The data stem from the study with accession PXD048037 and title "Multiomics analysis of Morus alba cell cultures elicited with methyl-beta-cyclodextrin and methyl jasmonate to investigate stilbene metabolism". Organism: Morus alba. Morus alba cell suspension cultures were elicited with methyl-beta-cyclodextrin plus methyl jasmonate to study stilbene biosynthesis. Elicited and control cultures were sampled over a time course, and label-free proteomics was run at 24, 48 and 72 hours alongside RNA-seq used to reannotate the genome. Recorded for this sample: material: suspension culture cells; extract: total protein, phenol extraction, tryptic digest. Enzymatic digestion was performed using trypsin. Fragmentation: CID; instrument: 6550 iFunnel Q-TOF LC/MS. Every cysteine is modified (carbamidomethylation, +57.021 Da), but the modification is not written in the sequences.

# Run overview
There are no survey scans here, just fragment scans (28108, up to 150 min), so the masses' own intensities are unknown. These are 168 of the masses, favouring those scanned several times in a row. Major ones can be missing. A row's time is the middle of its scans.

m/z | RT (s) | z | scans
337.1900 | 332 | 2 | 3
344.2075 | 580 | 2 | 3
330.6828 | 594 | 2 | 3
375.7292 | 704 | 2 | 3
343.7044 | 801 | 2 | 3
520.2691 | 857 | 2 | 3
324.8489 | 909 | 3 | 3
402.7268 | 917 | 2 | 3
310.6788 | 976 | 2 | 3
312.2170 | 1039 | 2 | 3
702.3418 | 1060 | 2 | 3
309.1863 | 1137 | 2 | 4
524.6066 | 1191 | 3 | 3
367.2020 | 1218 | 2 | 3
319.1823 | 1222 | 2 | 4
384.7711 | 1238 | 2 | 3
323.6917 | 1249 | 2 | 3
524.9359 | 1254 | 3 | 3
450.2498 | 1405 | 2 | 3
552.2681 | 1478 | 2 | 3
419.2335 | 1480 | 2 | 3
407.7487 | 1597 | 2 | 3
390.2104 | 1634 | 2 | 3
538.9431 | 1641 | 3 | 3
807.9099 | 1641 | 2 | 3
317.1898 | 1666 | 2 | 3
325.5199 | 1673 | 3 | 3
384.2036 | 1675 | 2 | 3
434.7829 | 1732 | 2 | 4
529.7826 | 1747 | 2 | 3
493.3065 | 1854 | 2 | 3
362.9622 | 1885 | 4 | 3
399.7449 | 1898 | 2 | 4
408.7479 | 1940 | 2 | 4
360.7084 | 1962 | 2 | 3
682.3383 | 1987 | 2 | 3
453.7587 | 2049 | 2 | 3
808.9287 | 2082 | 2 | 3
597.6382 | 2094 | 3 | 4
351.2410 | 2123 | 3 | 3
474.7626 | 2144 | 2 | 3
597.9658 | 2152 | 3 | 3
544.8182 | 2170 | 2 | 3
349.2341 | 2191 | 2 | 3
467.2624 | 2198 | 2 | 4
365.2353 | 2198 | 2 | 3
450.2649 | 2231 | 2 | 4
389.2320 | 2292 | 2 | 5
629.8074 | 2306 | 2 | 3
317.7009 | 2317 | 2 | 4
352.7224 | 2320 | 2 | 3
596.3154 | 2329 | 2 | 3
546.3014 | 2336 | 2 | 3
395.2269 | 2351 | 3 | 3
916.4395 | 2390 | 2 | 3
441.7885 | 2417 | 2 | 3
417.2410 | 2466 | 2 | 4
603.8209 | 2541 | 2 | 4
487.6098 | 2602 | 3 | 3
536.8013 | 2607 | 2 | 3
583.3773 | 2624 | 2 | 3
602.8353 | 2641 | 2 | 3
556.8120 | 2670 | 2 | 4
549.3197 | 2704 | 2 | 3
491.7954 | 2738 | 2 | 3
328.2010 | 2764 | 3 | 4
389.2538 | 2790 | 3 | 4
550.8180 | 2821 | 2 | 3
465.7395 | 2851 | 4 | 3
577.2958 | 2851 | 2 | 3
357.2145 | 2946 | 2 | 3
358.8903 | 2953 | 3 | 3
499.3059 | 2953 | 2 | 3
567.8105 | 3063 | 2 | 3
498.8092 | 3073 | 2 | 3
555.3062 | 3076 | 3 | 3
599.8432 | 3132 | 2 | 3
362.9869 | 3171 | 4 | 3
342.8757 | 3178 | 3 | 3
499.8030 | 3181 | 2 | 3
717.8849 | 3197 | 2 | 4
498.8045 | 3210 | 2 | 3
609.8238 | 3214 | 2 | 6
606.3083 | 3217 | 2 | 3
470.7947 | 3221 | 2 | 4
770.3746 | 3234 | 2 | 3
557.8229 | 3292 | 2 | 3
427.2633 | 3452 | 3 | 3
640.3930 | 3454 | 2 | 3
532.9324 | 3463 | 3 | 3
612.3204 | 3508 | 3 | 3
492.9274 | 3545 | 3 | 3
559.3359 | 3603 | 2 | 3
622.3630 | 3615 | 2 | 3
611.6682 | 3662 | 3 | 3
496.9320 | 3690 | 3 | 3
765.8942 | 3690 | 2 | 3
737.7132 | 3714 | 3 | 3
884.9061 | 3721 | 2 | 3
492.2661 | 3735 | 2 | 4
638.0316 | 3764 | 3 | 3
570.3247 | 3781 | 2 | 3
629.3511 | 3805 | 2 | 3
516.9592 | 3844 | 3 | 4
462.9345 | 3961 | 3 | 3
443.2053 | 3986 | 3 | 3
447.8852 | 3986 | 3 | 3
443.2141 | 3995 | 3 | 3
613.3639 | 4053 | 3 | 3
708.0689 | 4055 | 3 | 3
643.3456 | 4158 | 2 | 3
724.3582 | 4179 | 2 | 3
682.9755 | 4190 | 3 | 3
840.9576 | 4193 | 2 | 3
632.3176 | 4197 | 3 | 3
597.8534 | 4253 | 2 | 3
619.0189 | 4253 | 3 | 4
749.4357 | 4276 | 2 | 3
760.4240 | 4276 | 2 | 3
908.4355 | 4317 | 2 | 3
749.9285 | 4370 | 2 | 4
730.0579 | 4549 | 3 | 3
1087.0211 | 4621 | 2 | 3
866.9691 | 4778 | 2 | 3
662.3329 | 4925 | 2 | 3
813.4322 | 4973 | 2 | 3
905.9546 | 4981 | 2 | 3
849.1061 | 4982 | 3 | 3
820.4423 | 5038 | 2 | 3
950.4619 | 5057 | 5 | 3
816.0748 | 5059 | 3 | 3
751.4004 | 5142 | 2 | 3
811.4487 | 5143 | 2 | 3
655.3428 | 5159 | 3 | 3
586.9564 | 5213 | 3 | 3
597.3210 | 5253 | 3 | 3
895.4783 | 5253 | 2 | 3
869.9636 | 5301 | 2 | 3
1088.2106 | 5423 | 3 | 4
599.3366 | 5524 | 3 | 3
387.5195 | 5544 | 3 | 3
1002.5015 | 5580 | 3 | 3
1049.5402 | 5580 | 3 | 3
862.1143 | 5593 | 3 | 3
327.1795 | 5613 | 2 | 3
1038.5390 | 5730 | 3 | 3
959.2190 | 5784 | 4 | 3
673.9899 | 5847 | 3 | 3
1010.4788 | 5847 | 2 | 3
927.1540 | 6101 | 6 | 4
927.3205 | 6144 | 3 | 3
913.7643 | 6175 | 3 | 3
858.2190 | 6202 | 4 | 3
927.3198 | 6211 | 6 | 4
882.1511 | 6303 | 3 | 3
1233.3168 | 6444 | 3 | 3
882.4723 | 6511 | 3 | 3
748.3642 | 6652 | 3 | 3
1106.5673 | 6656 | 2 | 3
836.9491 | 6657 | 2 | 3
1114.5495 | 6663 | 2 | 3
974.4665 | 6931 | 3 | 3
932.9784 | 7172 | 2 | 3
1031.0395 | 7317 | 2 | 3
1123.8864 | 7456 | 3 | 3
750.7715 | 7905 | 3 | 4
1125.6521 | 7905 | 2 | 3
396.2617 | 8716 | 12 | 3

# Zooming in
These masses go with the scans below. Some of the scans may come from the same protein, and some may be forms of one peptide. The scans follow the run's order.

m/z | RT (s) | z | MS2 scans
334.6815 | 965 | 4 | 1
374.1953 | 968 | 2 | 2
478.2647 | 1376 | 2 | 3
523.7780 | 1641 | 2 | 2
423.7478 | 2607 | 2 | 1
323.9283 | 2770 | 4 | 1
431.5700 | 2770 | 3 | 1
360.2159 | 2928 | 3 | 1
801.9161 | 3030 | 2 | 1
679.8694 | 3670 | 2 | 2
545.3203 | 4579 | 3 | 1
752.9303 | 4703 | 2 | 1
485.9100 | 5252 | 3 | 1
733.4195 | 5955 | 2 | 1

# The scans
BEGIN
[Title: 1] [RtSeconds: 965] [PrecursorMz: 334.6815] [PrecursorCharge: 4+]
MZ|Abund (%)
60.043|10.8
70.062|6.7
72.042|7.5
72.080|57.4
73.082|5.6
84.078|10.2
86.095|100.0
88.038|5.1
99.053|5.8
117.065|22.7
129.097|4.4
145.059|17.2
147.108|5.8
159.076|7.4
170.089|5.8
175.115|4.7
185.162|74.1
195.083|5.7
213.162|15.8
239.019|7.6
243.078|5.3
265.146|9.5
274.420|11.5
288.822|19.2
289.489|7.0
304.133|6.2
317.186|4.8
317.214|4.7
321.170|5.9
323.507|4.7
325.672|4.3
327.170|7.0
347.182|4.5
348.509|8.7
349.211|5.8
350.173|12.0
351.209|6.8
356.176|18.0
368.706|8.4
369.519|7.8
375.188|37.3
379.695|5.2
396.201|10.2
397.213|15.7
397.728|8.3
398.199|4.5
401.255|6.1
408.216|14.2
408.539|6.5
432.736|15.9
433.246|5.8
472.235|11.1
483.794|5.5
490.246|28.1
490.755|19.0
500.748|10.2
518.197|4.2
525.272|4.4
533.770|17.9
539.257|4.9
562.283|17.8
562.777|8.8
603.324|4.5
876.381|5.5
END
Best hit: LVGSDAGHHLTTK
Confidence: very high, 99%
Other candidates: -
From: MPN domain-containing protein (L484_014870, W9S237, Morus notabilis)
Ion assignments: {"immonium V": 72.080, "immonium V M+1": 73.082, "immonium L/I": 86.095, "GS-CO internal": 117.065, "GS internal": 145.059, "a2": 185.162, "b2": 213.162, "y7^3+": 265.146, "y9^3+": 327.170, "y3": 349.211, "y10^3+": 356.176, "y6^2+": 368.706, "y11^3+": 375.188, "y7^2+": 397.213, "y12^3+": 408.216, "y8^2+": 432.736, "b5": 472.235, "y9^2+": 490.246, "b6-H2O": 525.272, "y10^2+": 533.770, "y11^2+": 562.283}

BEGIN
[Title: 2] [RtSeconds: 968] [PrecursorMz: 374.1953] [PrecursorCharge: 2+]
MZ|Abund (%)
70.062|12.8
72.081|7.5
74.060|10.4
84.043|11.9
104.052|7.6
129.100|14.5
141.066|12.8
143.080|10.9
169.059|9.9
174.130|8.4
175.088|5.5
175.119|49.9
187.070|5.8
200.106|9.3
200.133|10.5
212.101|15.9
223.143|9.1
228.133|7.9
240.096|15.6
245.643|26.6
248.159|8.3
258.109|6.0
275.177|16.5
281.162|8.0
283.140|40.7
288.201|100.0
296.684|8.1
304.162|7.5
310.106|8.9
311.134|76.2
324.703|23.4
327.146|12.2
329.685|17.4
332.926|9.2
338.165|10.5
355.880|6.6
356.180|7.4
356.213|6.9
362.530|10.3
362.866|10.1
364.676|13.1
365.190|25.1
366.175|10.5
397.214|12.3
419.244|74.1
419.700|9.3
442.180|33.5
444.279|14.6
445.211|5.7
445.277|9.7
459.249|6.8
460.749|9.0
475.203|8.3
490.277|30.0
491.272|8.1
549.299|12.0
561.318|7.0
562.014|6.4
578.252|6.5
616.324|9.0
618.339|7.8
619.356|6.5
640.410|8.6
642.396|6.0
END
Best hit: EGAAMIR
Confidence: very high, 99%
Other candidates: -
From: pyridoxal 5'-phosphate synthase (glutamine hydrolyzing) (L484_022003, W9RXB1, Morus notabilis)
Ion assignments: {"immonium E-H2O": 84.043, "immonium M": 104.052, "AA internal": 143.080, "b2-H2O": 169.059, "y1": 175.119, "b2": 187.070, "b3-H2O": 240.096, "y4^2+": 245.643, "b3": 258.109, "y5^2+": 281.162, "y2": 288.201, "b4-H2O": 311.134, "precursor-H2O^2+": 365.190, "y3": 419.244, "b5-H2O": 442.180, "y4": 490.277, "y5": 561.318, "y6": 618.339}

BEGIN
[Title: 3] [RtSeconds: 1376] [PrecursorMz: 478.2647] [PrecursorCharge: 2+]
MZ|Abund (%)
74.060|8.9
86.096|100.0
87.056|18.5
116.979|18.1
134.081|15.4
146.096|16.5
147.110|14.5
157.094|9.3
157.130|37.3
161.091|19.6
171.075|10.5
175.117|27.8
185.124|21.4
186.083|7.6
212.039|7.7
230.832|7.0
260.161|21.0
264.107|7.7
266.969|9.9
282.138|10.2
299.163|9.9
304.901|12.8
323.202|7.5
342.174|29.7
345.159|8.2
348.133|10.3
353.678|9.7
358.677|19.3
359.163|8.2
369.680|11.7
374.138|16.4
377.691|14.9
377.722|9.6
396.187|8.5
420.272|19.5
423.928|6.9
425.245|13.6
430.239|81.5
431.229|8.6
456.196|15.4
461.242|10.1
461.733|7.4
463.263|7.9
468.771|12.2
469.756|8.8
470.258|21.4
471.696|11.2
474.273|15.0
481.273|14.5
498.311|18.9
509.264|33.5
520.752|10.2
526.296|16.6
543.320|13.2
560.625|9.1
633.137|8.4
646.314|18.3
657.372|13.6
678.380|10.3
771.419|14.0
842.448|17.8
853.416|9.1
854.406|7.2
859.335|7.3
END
Best hit: IANNLPSAR
Confidence: high, 90%
Other candidates: -
From: glucan endo-1,3-beta-D-glucosidase (L484_004825, W9S5Q0, Morus notabilis)
Ion assignments: {"immonium L/I": 86.096, "immonium N": 87.056, "a2": 157.130, "y1": 175.117, "NNL internal": 342.174, "y7-NH3^2+": 377.691, "b4-NH3": 396.187, "y4": 430.239, "precursor-NH3^2+": 469.756, "b5-NH3": 509.264, "b5": 526.296, "y5": 543.320, "y6": 657.372, "y7": 771.419, "y8": 842.448}

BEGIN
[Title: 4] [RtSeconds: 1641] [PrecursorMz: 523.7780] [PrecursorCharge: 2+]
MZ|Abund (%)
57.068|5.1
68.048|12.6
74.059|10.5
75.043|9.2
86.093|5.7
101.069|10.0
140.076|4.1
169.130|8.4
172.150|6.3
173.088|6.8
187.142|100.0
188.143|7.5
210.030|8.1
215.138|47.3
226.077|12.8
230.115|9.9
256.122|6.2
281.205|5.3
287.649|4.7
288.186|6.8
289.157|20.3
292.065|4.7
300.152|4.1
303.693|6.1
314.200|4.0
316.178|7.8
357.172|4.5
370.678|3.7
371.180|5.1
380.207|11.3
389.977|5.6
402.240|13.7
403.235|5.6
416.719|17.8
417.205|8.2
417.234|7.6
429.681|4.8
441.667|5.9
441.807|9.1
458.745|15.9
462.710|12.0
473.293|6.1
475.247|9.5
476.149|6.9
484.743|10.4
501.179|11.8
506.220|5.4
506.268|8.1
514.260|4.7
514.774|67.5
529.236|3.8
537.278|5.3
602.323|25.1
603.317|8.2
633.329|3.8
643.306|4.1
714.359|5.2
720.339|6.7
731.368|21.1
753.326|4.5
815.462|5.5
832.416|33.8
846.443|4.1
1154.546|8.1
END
Best hit: TLTEEALNR
Confidence: very high, 98%
Other candidates: -
From: protein-serine/threonine phosphatase (L484_009608, W9SHZ4, Morus notabilis)
Ion assignments: {"immonium T": 74.059, "a2": 187.142, "a2 M+1": 188.143, "b2": 215.138, "a3": 288.186, "y2": 289.157, "y3": 402.240, "y7^2+": 416.719, "precursor-H2O^2+": 514.774, "y5": 602.323, "y6": 731.368, "y7": 832.416}

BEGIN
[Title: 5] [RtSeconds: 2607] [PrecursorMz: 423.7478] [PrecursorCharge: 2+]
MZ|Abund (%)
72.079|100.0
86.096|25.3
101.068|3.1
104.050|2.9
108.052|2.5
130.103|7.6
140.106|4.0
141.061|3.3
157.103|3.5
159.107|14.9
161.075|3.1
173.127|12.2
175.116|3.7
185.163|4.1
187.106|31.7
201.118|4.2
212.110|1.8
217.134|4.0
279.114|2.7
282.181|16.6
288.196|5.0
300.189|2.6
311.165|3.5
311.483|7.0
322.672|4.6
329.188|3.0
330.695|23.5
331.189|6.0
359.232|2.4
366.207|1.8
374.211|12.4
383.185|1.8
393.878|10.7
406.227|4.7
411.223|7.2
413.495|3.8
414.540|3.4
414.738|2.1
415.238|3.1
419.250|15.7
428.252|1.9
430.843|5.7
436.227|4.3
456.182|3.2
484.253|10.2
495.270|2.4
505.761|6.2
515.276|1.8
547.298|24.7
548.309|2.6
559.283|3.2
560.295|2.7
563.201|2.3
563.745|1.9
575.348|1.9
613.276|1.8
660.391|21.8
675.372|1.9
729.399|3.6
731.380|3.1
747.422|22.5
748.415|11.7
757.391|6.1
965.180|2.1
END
Best hit: VSLQMIR
Confidence: very high, 98%
Other candidates: -
From: RNA helicase (L484_007324, W9REH8, Morus notabilis)
Ion assignments: {"immonium V": 72.079, "immonium L/I": 86.096, "immonium M": 104.050, "y1": 175.116, "b2": 187.106, "b3-H2O": 282.181, "b3": 300.189, "y5^2+": 330.695, "y6^2+": 374.211, "b4-NH3": 411.223, "precursor-H2O^2+": 414.738, "precursor-NH3^2+": 415.238, "y3": 419.250, "b4": 428.252, "y4": 547.298, "b5": 559.283, "y5": 660.391, "y6-H2O": 729.399, "y6": 747.422}

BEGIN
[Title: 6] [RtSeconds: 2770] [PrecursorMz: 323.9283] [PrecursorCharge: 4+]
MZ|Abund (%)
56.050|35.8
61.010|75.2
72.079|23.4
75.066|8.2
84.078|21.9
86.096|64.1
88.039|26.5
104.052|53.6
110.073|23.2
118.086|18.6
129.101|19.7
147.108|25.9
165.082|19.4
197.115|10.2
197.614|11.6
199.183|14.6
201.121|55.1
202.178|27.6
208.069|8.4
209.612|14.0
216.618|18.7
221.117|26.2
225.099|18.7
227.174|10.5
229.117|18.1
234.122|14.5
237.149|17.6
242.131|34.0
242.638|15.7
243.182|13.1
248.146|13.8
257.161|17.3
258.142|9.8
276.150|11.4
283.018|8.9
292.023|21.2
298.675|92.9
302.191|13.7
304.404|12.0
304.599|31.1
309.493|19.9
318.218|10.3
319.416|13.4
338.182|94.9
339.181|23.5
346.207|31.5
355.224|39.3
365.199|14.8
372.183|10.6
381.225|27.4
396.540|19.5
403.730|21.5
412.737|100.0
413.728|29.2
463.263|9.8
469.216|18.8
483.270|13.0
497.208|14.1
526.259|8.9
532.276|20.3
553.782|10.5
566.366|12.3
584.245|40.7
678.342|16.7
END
Best hit: SHLMDLLHAQK
Confidence: high, 90%
Other candidates: -
From: RNA helicase (L484_007324, W9REH8, Morus notabilis)
Ion assignments: {"immonium L/I": 86.096, "immonium D": 88.039, "immonium M": 104.052, "immonium H": 110.073, "y1-H2O": 129.101, "b2": 225.099, "LL internal": 227.174, "DL internal": 229.117, "y6^3+": 237.149, "y2-H2O": 257.161, "y2-NH3": 258.142, "y5^2+": 298.675, "b3": 338.182, "y3": 346.207, "y6^2+": 355.224, "y7-H2O^2+": 403.730, "y7^2+": 412.737, "b4": 469.216, "y4": 483.270, "b5": 584.245}

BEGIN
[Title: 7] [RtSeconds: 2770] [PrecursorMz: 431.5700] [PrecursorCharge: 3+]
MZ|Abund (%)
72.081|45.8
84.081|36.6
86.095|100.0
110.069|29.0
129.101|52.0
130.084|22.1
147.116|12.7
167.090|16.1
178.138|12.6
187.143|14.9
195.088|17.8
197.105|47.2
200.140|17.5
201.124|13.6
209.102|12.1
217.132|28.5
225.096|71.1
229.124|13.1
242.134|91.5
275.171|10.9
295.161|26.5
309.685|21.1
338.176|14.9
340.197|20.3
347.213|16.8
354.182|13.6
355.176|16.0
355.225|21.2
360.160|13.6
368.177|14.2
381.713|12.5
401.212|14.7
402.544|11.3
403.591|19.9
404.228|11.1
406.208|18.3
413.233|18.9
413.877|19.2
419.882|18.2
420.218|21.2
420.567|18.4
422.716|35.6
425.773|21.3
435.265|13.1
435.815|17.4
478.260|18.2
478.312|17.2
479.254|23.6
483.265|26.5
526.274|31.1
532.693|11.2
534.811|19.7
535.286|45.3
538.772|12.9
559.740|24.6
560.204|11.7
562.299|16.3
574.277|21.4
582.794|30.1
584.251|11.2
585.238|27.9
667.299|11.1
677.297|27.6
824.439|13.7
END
The same neutral mass as scan 6, in a different charge state and at about the same time. Shared peaks include scan 6's b2, b3, b5, y4 and y6^2+.
Best hit: SHLMDLLHAQK
Confidence: moderate, 70%
Other candidates: -
From: RNA helicase (L484_007324, W9REH8, Morus notabilis), if the peptide is right
Ion assignments: {"immonium K-NH3": 84.081, "immonium L/I": 86.095, "immonium H": 110.069, "y1-H2O": 129.101, "y1-NH3": 130.084, "a2": 197.105, "b2": 225.096, "y4^2+": 242.134, "y2": 275.171, "b3": 338.176, "y6^2+": 355.225, "LMD internal": 360.160, "y7-NH3^2+": 404.228, "y8^2+": 478.260, "y4": 483.265, "y9-NH3^2+": 526.274, "b5": 584.251}

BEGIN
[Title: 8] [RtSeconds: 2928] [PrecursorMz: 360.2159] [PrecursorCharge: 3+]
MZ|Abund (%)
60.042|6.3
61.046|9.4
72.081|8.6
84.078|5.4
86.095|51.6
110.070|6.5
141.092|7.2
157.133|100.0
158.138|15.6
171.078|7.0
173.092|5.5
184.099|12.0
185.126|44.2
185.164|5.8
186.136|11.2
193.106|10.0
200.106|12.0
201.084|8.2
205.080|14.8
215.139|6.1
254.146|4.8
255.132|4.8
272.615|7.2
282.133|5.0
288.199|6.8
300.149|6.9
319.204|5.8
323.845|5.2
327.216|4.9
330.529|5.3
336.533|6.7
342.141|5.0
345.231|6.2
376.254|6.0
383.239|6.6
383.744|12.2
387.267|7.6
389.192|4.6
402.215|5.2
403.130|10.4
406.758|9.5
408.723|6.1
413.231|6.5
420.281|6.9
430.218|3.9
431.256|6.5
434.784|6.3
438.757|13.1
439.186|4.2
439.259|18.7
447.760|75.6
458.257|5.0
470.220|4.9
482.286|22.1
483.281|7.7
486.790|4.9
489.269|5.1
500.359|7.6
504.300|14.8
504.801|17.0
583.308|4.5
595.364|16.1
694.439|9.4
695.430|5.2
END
Best hit: ALEAVIGHLR
Confidence: very high, 99%
Other candidates: -
From: Poly(RC)-binding protein 3 (L484_005636, W9SIR6, Morus notabilis)
Ion assignments: {"immonium V": 72.081, "immonium L/I": 86.095, "immonium H": 110.070, "a2": 157.133, "a2 M+1": 158.138, "b2": 185.126, "y2": 288.199, "y7^2+": 383.239, "y8-H2O^2+": 438.757, "y8^2+": 447.760, "y4": 482.286, "y9^2+": 504.300, "y9^2+ M+1": 504.801, "y5": 595.364, "y6": 694.439}

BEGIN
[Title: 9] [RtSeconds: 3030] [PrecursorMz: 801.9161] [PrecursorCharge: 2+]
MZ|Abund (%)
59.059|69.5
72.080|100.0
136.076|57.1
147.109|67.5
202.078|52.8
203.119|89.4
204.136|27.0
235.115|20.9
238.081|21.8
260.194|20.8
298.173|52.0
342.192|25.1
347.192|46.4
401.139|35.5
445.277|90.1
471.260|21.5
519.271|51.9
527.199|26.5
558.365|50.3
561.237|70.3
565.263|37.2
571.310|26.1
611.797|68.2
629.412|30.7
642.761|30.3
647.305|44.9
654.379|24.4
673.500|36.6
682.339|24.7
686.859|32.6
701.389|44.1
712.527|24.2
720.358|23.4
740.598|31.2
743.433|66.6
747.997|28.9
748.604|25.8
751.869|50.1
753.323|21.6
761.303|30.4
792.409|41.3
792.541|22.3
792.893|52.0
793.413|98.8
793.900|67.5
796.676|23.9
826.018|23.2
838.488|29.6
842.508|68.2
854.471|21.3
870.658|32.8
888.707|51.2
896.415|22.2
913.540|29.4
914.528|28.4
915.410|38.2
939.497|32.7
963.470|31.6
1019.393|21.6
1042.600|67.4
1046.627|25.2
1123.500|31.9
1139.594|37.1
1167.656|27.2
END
Best hit: VMSNEEAVNAIGQIK
Confidence: very high, 99%
Other candidates: -
From: protein-serine/threonine phosphatase (L484_009608, W9SHZ4, Morus notabilis)
Ion assignments: {"immonium V": 72.080, "a2": 203.119, "y2": 260.194, "y4": 445.277, "y5": 558.365, "b5": 561.237, "y13^2+": 686.859, "y7": 743.433, "b7": 761.303, "precursor-H2O^2+": 792.893, "precursor-NH3^2+": 793.413, "y8": 842.508, "y9": 913.540, "y10": 1042.600}

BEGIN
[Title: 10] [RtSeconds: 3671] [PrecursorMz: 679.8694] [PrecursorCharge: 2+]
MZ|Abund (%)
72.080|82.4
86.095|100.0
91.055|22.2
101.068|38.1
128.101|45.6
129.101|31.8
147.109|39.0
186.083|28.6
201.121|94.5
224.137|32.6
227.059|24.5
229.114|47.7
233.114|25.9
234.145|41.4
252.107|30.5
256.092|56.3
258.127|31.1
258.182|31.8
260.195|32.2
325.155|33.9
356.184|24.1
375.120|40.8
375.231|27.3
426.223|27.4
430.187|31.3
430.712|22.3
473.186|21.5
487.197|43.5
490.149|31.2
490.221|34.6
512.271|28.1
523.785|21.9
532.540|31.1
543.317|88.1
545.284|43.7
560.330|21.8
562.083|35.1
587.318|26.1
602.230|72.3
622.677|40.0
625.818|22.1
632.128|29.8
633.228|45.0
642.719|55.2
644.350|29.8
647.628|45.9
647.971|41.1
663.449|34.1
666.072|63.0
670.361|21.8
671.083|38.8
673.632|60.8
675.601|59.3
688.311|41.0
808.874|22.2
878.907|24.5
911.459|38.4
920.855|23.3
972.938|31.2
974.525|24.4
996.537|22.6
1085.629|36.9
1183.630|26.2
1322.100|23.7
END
Best hit: no peptide assigned

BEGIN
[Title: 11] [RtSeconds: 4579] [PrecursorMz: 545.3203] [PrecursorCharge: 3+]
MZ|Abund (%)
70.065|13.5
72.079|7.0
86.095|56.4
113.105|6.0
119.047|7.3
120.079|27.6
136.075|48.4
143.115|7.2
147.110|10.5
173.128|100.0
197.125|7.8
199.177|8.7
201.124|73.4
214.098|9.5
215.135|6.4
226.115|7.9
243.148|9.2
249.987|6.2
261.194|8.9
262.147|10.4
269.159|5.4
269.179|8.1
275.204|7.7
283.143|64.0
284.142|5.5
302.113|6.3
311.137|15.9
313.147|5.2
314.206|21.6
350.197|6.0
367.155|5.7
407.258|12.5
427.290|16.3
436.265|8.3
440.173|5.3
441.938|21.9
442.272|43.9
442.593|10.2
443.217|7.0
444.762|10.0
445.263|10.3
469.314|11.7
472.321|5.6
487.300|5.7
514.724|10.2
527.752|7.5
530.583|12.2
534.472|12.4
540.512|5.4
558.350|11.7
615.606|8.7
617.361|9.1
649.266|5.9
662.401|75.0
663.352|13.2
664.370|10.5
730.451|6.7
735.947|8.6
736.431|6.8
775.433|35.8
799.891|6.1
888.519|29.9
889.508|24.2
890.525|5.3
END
Best hit: YFPQAAILLLDNKK
Confidence: high, 85%
Other candidates: -
From: MPN domain-containing protein (L484_014870, W9S237, Morus notabilis)
Ion assignments: {"immonium P": 70.065, "immonium L/I": 86.095, "immonium F": 120.079, "immonium Y": 136.075, "y1": 147.110, "y2": 275.204, "a2": 283.143, "b2": 311.137, "y12^3+": 441.938, "y5": 617.361, "y12^2+": 662.401, "y6": 730.451, "y13^2+": 735.947}
Likely also present: SIILWDLTK (2+), giving b2 201.124, b3 314.206, b4 427.290, y6 775.433, y7 888.519

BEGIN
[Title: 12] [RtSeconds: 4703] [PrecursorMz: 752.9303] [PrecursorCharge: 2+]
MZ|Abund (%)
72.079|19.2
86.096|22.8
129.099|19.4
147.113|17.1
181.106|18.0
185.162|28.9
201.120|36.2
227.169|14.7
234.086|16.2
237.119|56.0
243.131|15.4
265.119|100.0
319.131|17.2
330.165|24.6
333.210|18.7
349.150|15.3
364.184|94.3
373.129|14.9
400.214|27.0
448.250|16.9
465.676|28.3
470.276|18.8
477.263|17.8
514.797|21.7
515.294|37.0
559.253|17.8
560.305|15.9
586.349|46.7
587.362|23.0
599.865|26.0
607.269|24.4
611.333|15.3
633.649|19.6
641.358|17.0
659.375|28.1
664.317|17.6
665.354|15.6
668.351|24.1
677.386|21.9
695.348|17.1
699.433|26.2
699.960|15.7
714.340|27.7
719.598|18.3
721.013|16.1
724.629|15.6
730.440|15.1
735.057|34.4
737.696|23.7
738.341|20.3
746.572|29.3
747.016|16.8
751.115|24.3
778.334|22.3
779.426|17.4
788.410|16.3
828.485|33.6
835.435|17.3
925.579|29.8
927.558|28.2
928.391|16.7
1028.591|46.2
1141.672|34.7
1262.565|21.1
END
Best hit: TYVITVEIPGVSVK
Confidence: high, 90%
Other candidates: -
From: SHSP domain-containing protein (L484_020098, W9RLQ2, Morus notabilis)
Ion assignments: {"immonium V": 72.079, "immonium L/I": 86.096, "y1": 147.113, "TV internal": 201.120, "a2": 237.119, "EI internal": 243.131, "b2": 265.119, "TVE internal": 330.165, "y3": 333.210, "b3": 364.184, "b4": 477.263, "y10^2+": 514.797, "b5-H2O": 560.305, "y6": 586.349, "b6-H2O": 659.375, "b6": 677.386, "y7": 699.433, "b7-H2O": 788.410, "y8": 828.485, "y9": 927.558, "y10": 1028.591, "y11": 1141.672}

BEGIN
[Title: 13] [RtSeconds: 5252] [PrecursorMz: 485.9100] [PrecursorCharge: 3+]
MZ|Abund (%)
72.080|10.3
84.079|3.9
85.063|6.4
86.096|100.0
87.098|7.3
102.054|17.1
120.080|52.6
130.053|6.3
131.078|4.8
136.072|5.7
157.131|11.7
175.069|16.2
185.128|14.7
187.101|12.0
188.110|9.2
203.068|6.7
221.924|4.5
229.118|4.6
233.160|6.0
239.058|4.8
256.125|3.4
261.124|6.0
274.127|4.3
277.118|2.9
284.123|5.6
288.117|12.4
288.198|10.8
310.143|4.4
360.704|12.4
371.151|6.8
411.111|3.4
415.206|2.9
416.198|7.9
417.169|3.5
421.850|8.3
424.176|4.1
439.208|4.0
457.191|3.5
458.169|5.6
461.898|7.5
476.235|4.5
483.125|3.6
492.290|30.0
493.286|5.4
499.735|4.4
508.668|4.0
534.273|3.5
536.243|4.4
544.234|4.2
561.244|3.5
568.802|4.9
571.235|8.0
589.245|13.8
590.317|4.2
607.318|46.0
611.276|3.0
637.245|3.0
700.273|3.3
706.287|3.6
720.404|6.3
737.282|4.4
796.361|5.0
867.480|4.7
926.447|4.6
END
Best hit: DSVSAEFLDGFLR
Confidence: very high, 99%
Other candidates: -
From: SHSP domain-containing protein (L484_020098, W9RLQ2, Morus notabilis)
Ion assignments: {"immonium V": 72.080, "immonium L/I": 86.096, "immonium L/I M+1": 87.098, "immonium E": 102.054, "immonium F": 120.080, "a2": 175.069, "b2": 203.068, "LD internal": 229.118, "EF internal": 277.118, "b3-H2O": 284.123, "SAE internal": 288.117, "y2": 288.198, "y6^2+": 360.704, "b4-H2O": 371.151, "y4": 492.290, "y9^2+": 534.273, "b6-H2O": 571.235, "b6": 589.245, "y5": 607.318, "y6": 720.404, "y7": 867.480}

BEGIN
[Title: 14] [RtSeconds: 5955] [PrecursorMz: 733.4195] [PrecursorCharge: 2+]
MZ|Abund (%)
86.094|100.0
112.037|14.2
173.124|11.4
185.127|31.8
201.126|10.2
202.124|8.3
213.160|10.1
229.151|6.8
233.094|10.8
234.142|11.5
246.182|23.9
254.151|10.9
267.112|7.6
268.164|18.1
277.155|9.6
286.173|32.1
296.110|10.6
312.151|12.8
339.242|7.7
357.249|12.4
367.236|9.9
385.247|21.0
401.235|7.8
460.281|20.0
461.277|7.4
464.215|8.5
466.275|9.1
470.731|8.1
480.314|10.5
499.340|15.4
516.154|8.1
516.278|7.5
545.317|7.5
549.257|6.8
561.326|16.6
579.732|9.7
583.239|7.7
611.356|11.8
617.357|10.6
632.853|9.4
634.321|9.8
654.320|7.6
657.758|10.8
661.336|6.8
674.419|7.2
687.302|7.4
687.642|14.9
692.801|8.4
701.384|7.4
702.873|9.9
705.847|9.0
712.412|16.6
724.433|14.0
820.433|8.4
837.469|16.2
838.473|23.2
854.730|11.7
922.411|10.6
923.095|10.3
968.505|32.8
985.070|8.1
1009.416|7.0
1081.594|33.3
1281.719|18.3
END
Best hit: IATVLMYLTDVVK
Confidence: very high, 99%
Other candidates: -
From: procollagen-proline 4-dioxygenase (L484_011286, W9SGN4, Morus notabilis)
Ion assignments: {"immonium L/I": 86.094, "b2": 185.127, "TV internal": 201.126, "VL internal": 213.160, "y2-NH3": 229.151, "y2": 246.182, "b3-H2O": 268.164, "YL internal": 277.155, "b3": 286.173, "a4": 357.249, "b4-H2O": 367.236, "b4": 385.247, "y4": 460.281, "b5-H2O": 480.314, "y5": 561.326, "b6-H2O": 611.356, "y11-NH3^2+": 632.853, "y6": 674.419, "y7-NH3": 820.433, "y7": 837.469, "y8": 968.505, "y9": 1081.594, "y11": 1281.719}

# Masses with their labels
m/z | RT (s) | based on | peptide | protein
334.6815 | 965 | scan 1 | LVGSDAGHHLTTK | MPN domain-containing protein (W9S237)
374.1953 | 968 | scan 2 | EGAAMIR | pyridoxal 5'-phosphate synthase (glutamine hydrolyzing) (W9RXB1)
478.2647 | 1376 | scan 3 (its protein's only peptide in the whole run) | IANNLPSAR | glucan endo-1,3-beta-D-glucosidase (W9S5Q0) (rests on one peptide)
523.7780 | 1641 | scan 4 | TLTEEALNR | protein-serine/threonine phosphatase (W9SHZ4)
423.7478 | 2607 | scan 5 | VSLQMIR | RNA helicase (W9REH8)
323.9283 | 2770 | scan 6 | SHLMDLLHAQK | RNA helicase (W9REH8)
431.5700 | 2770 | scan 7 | SHLMDLLHAQK (uncertain) | RNA helicase (W9REH8), if the peptide is right
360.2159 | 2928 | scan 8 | ALEAVIGHLR | Poly(RC)-binding protein 3 (W9SIR6)
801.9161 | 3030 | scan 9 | VMSNEEAVNAIGQIK | protein-serine/threonine phosphatase (W9SHZ4)
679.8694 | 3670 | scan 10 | not assigned | -
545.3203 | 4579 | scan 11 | YFPQAAILLLDNKK | MPN domain-containing protein (W9S237)
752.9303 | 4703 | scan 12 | TYVITVEIPGVSVK | SHSP domain-containing protein (W9RLQ2)
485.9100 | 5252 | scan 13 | DSVSAEFLDGFLR | SHSP domain-containing protein (W9RLQ2)
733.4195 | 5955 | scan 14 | IATVLMYLTDVVK | procollagen-proline 4-dioxygenase (W9SGN4)

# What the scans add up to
- Scans 1 and 11: 2 peptides of MPN domain-containing protein (L484_014870, W9S237, Morus notabilis). These scans cover residues 111-124 and 151-163 of its 195 residues.
- Scans 4 and 9: 2 peptides of protein-serine/threonine phosphatase (L484_009608, W9SHZ4, Morus notabilis). These scans cover residues 239-253 and 261-269 of its 323 residues.
- Scans 5 and 6: 2 peptides of RNA helicase (L484_007324, W9REH8, Morus notabilis). These scans cover residues 294-300 and 387-397 of its 612 residues. Scan 7 may belong here too.
- Scans 12 and 13: 2 peptides of SHSP domain-containing protein (L484_020098, W9RLQ2, Morus notabilis). These scans cover residues 219-232 and 290-302 of its 308 residues.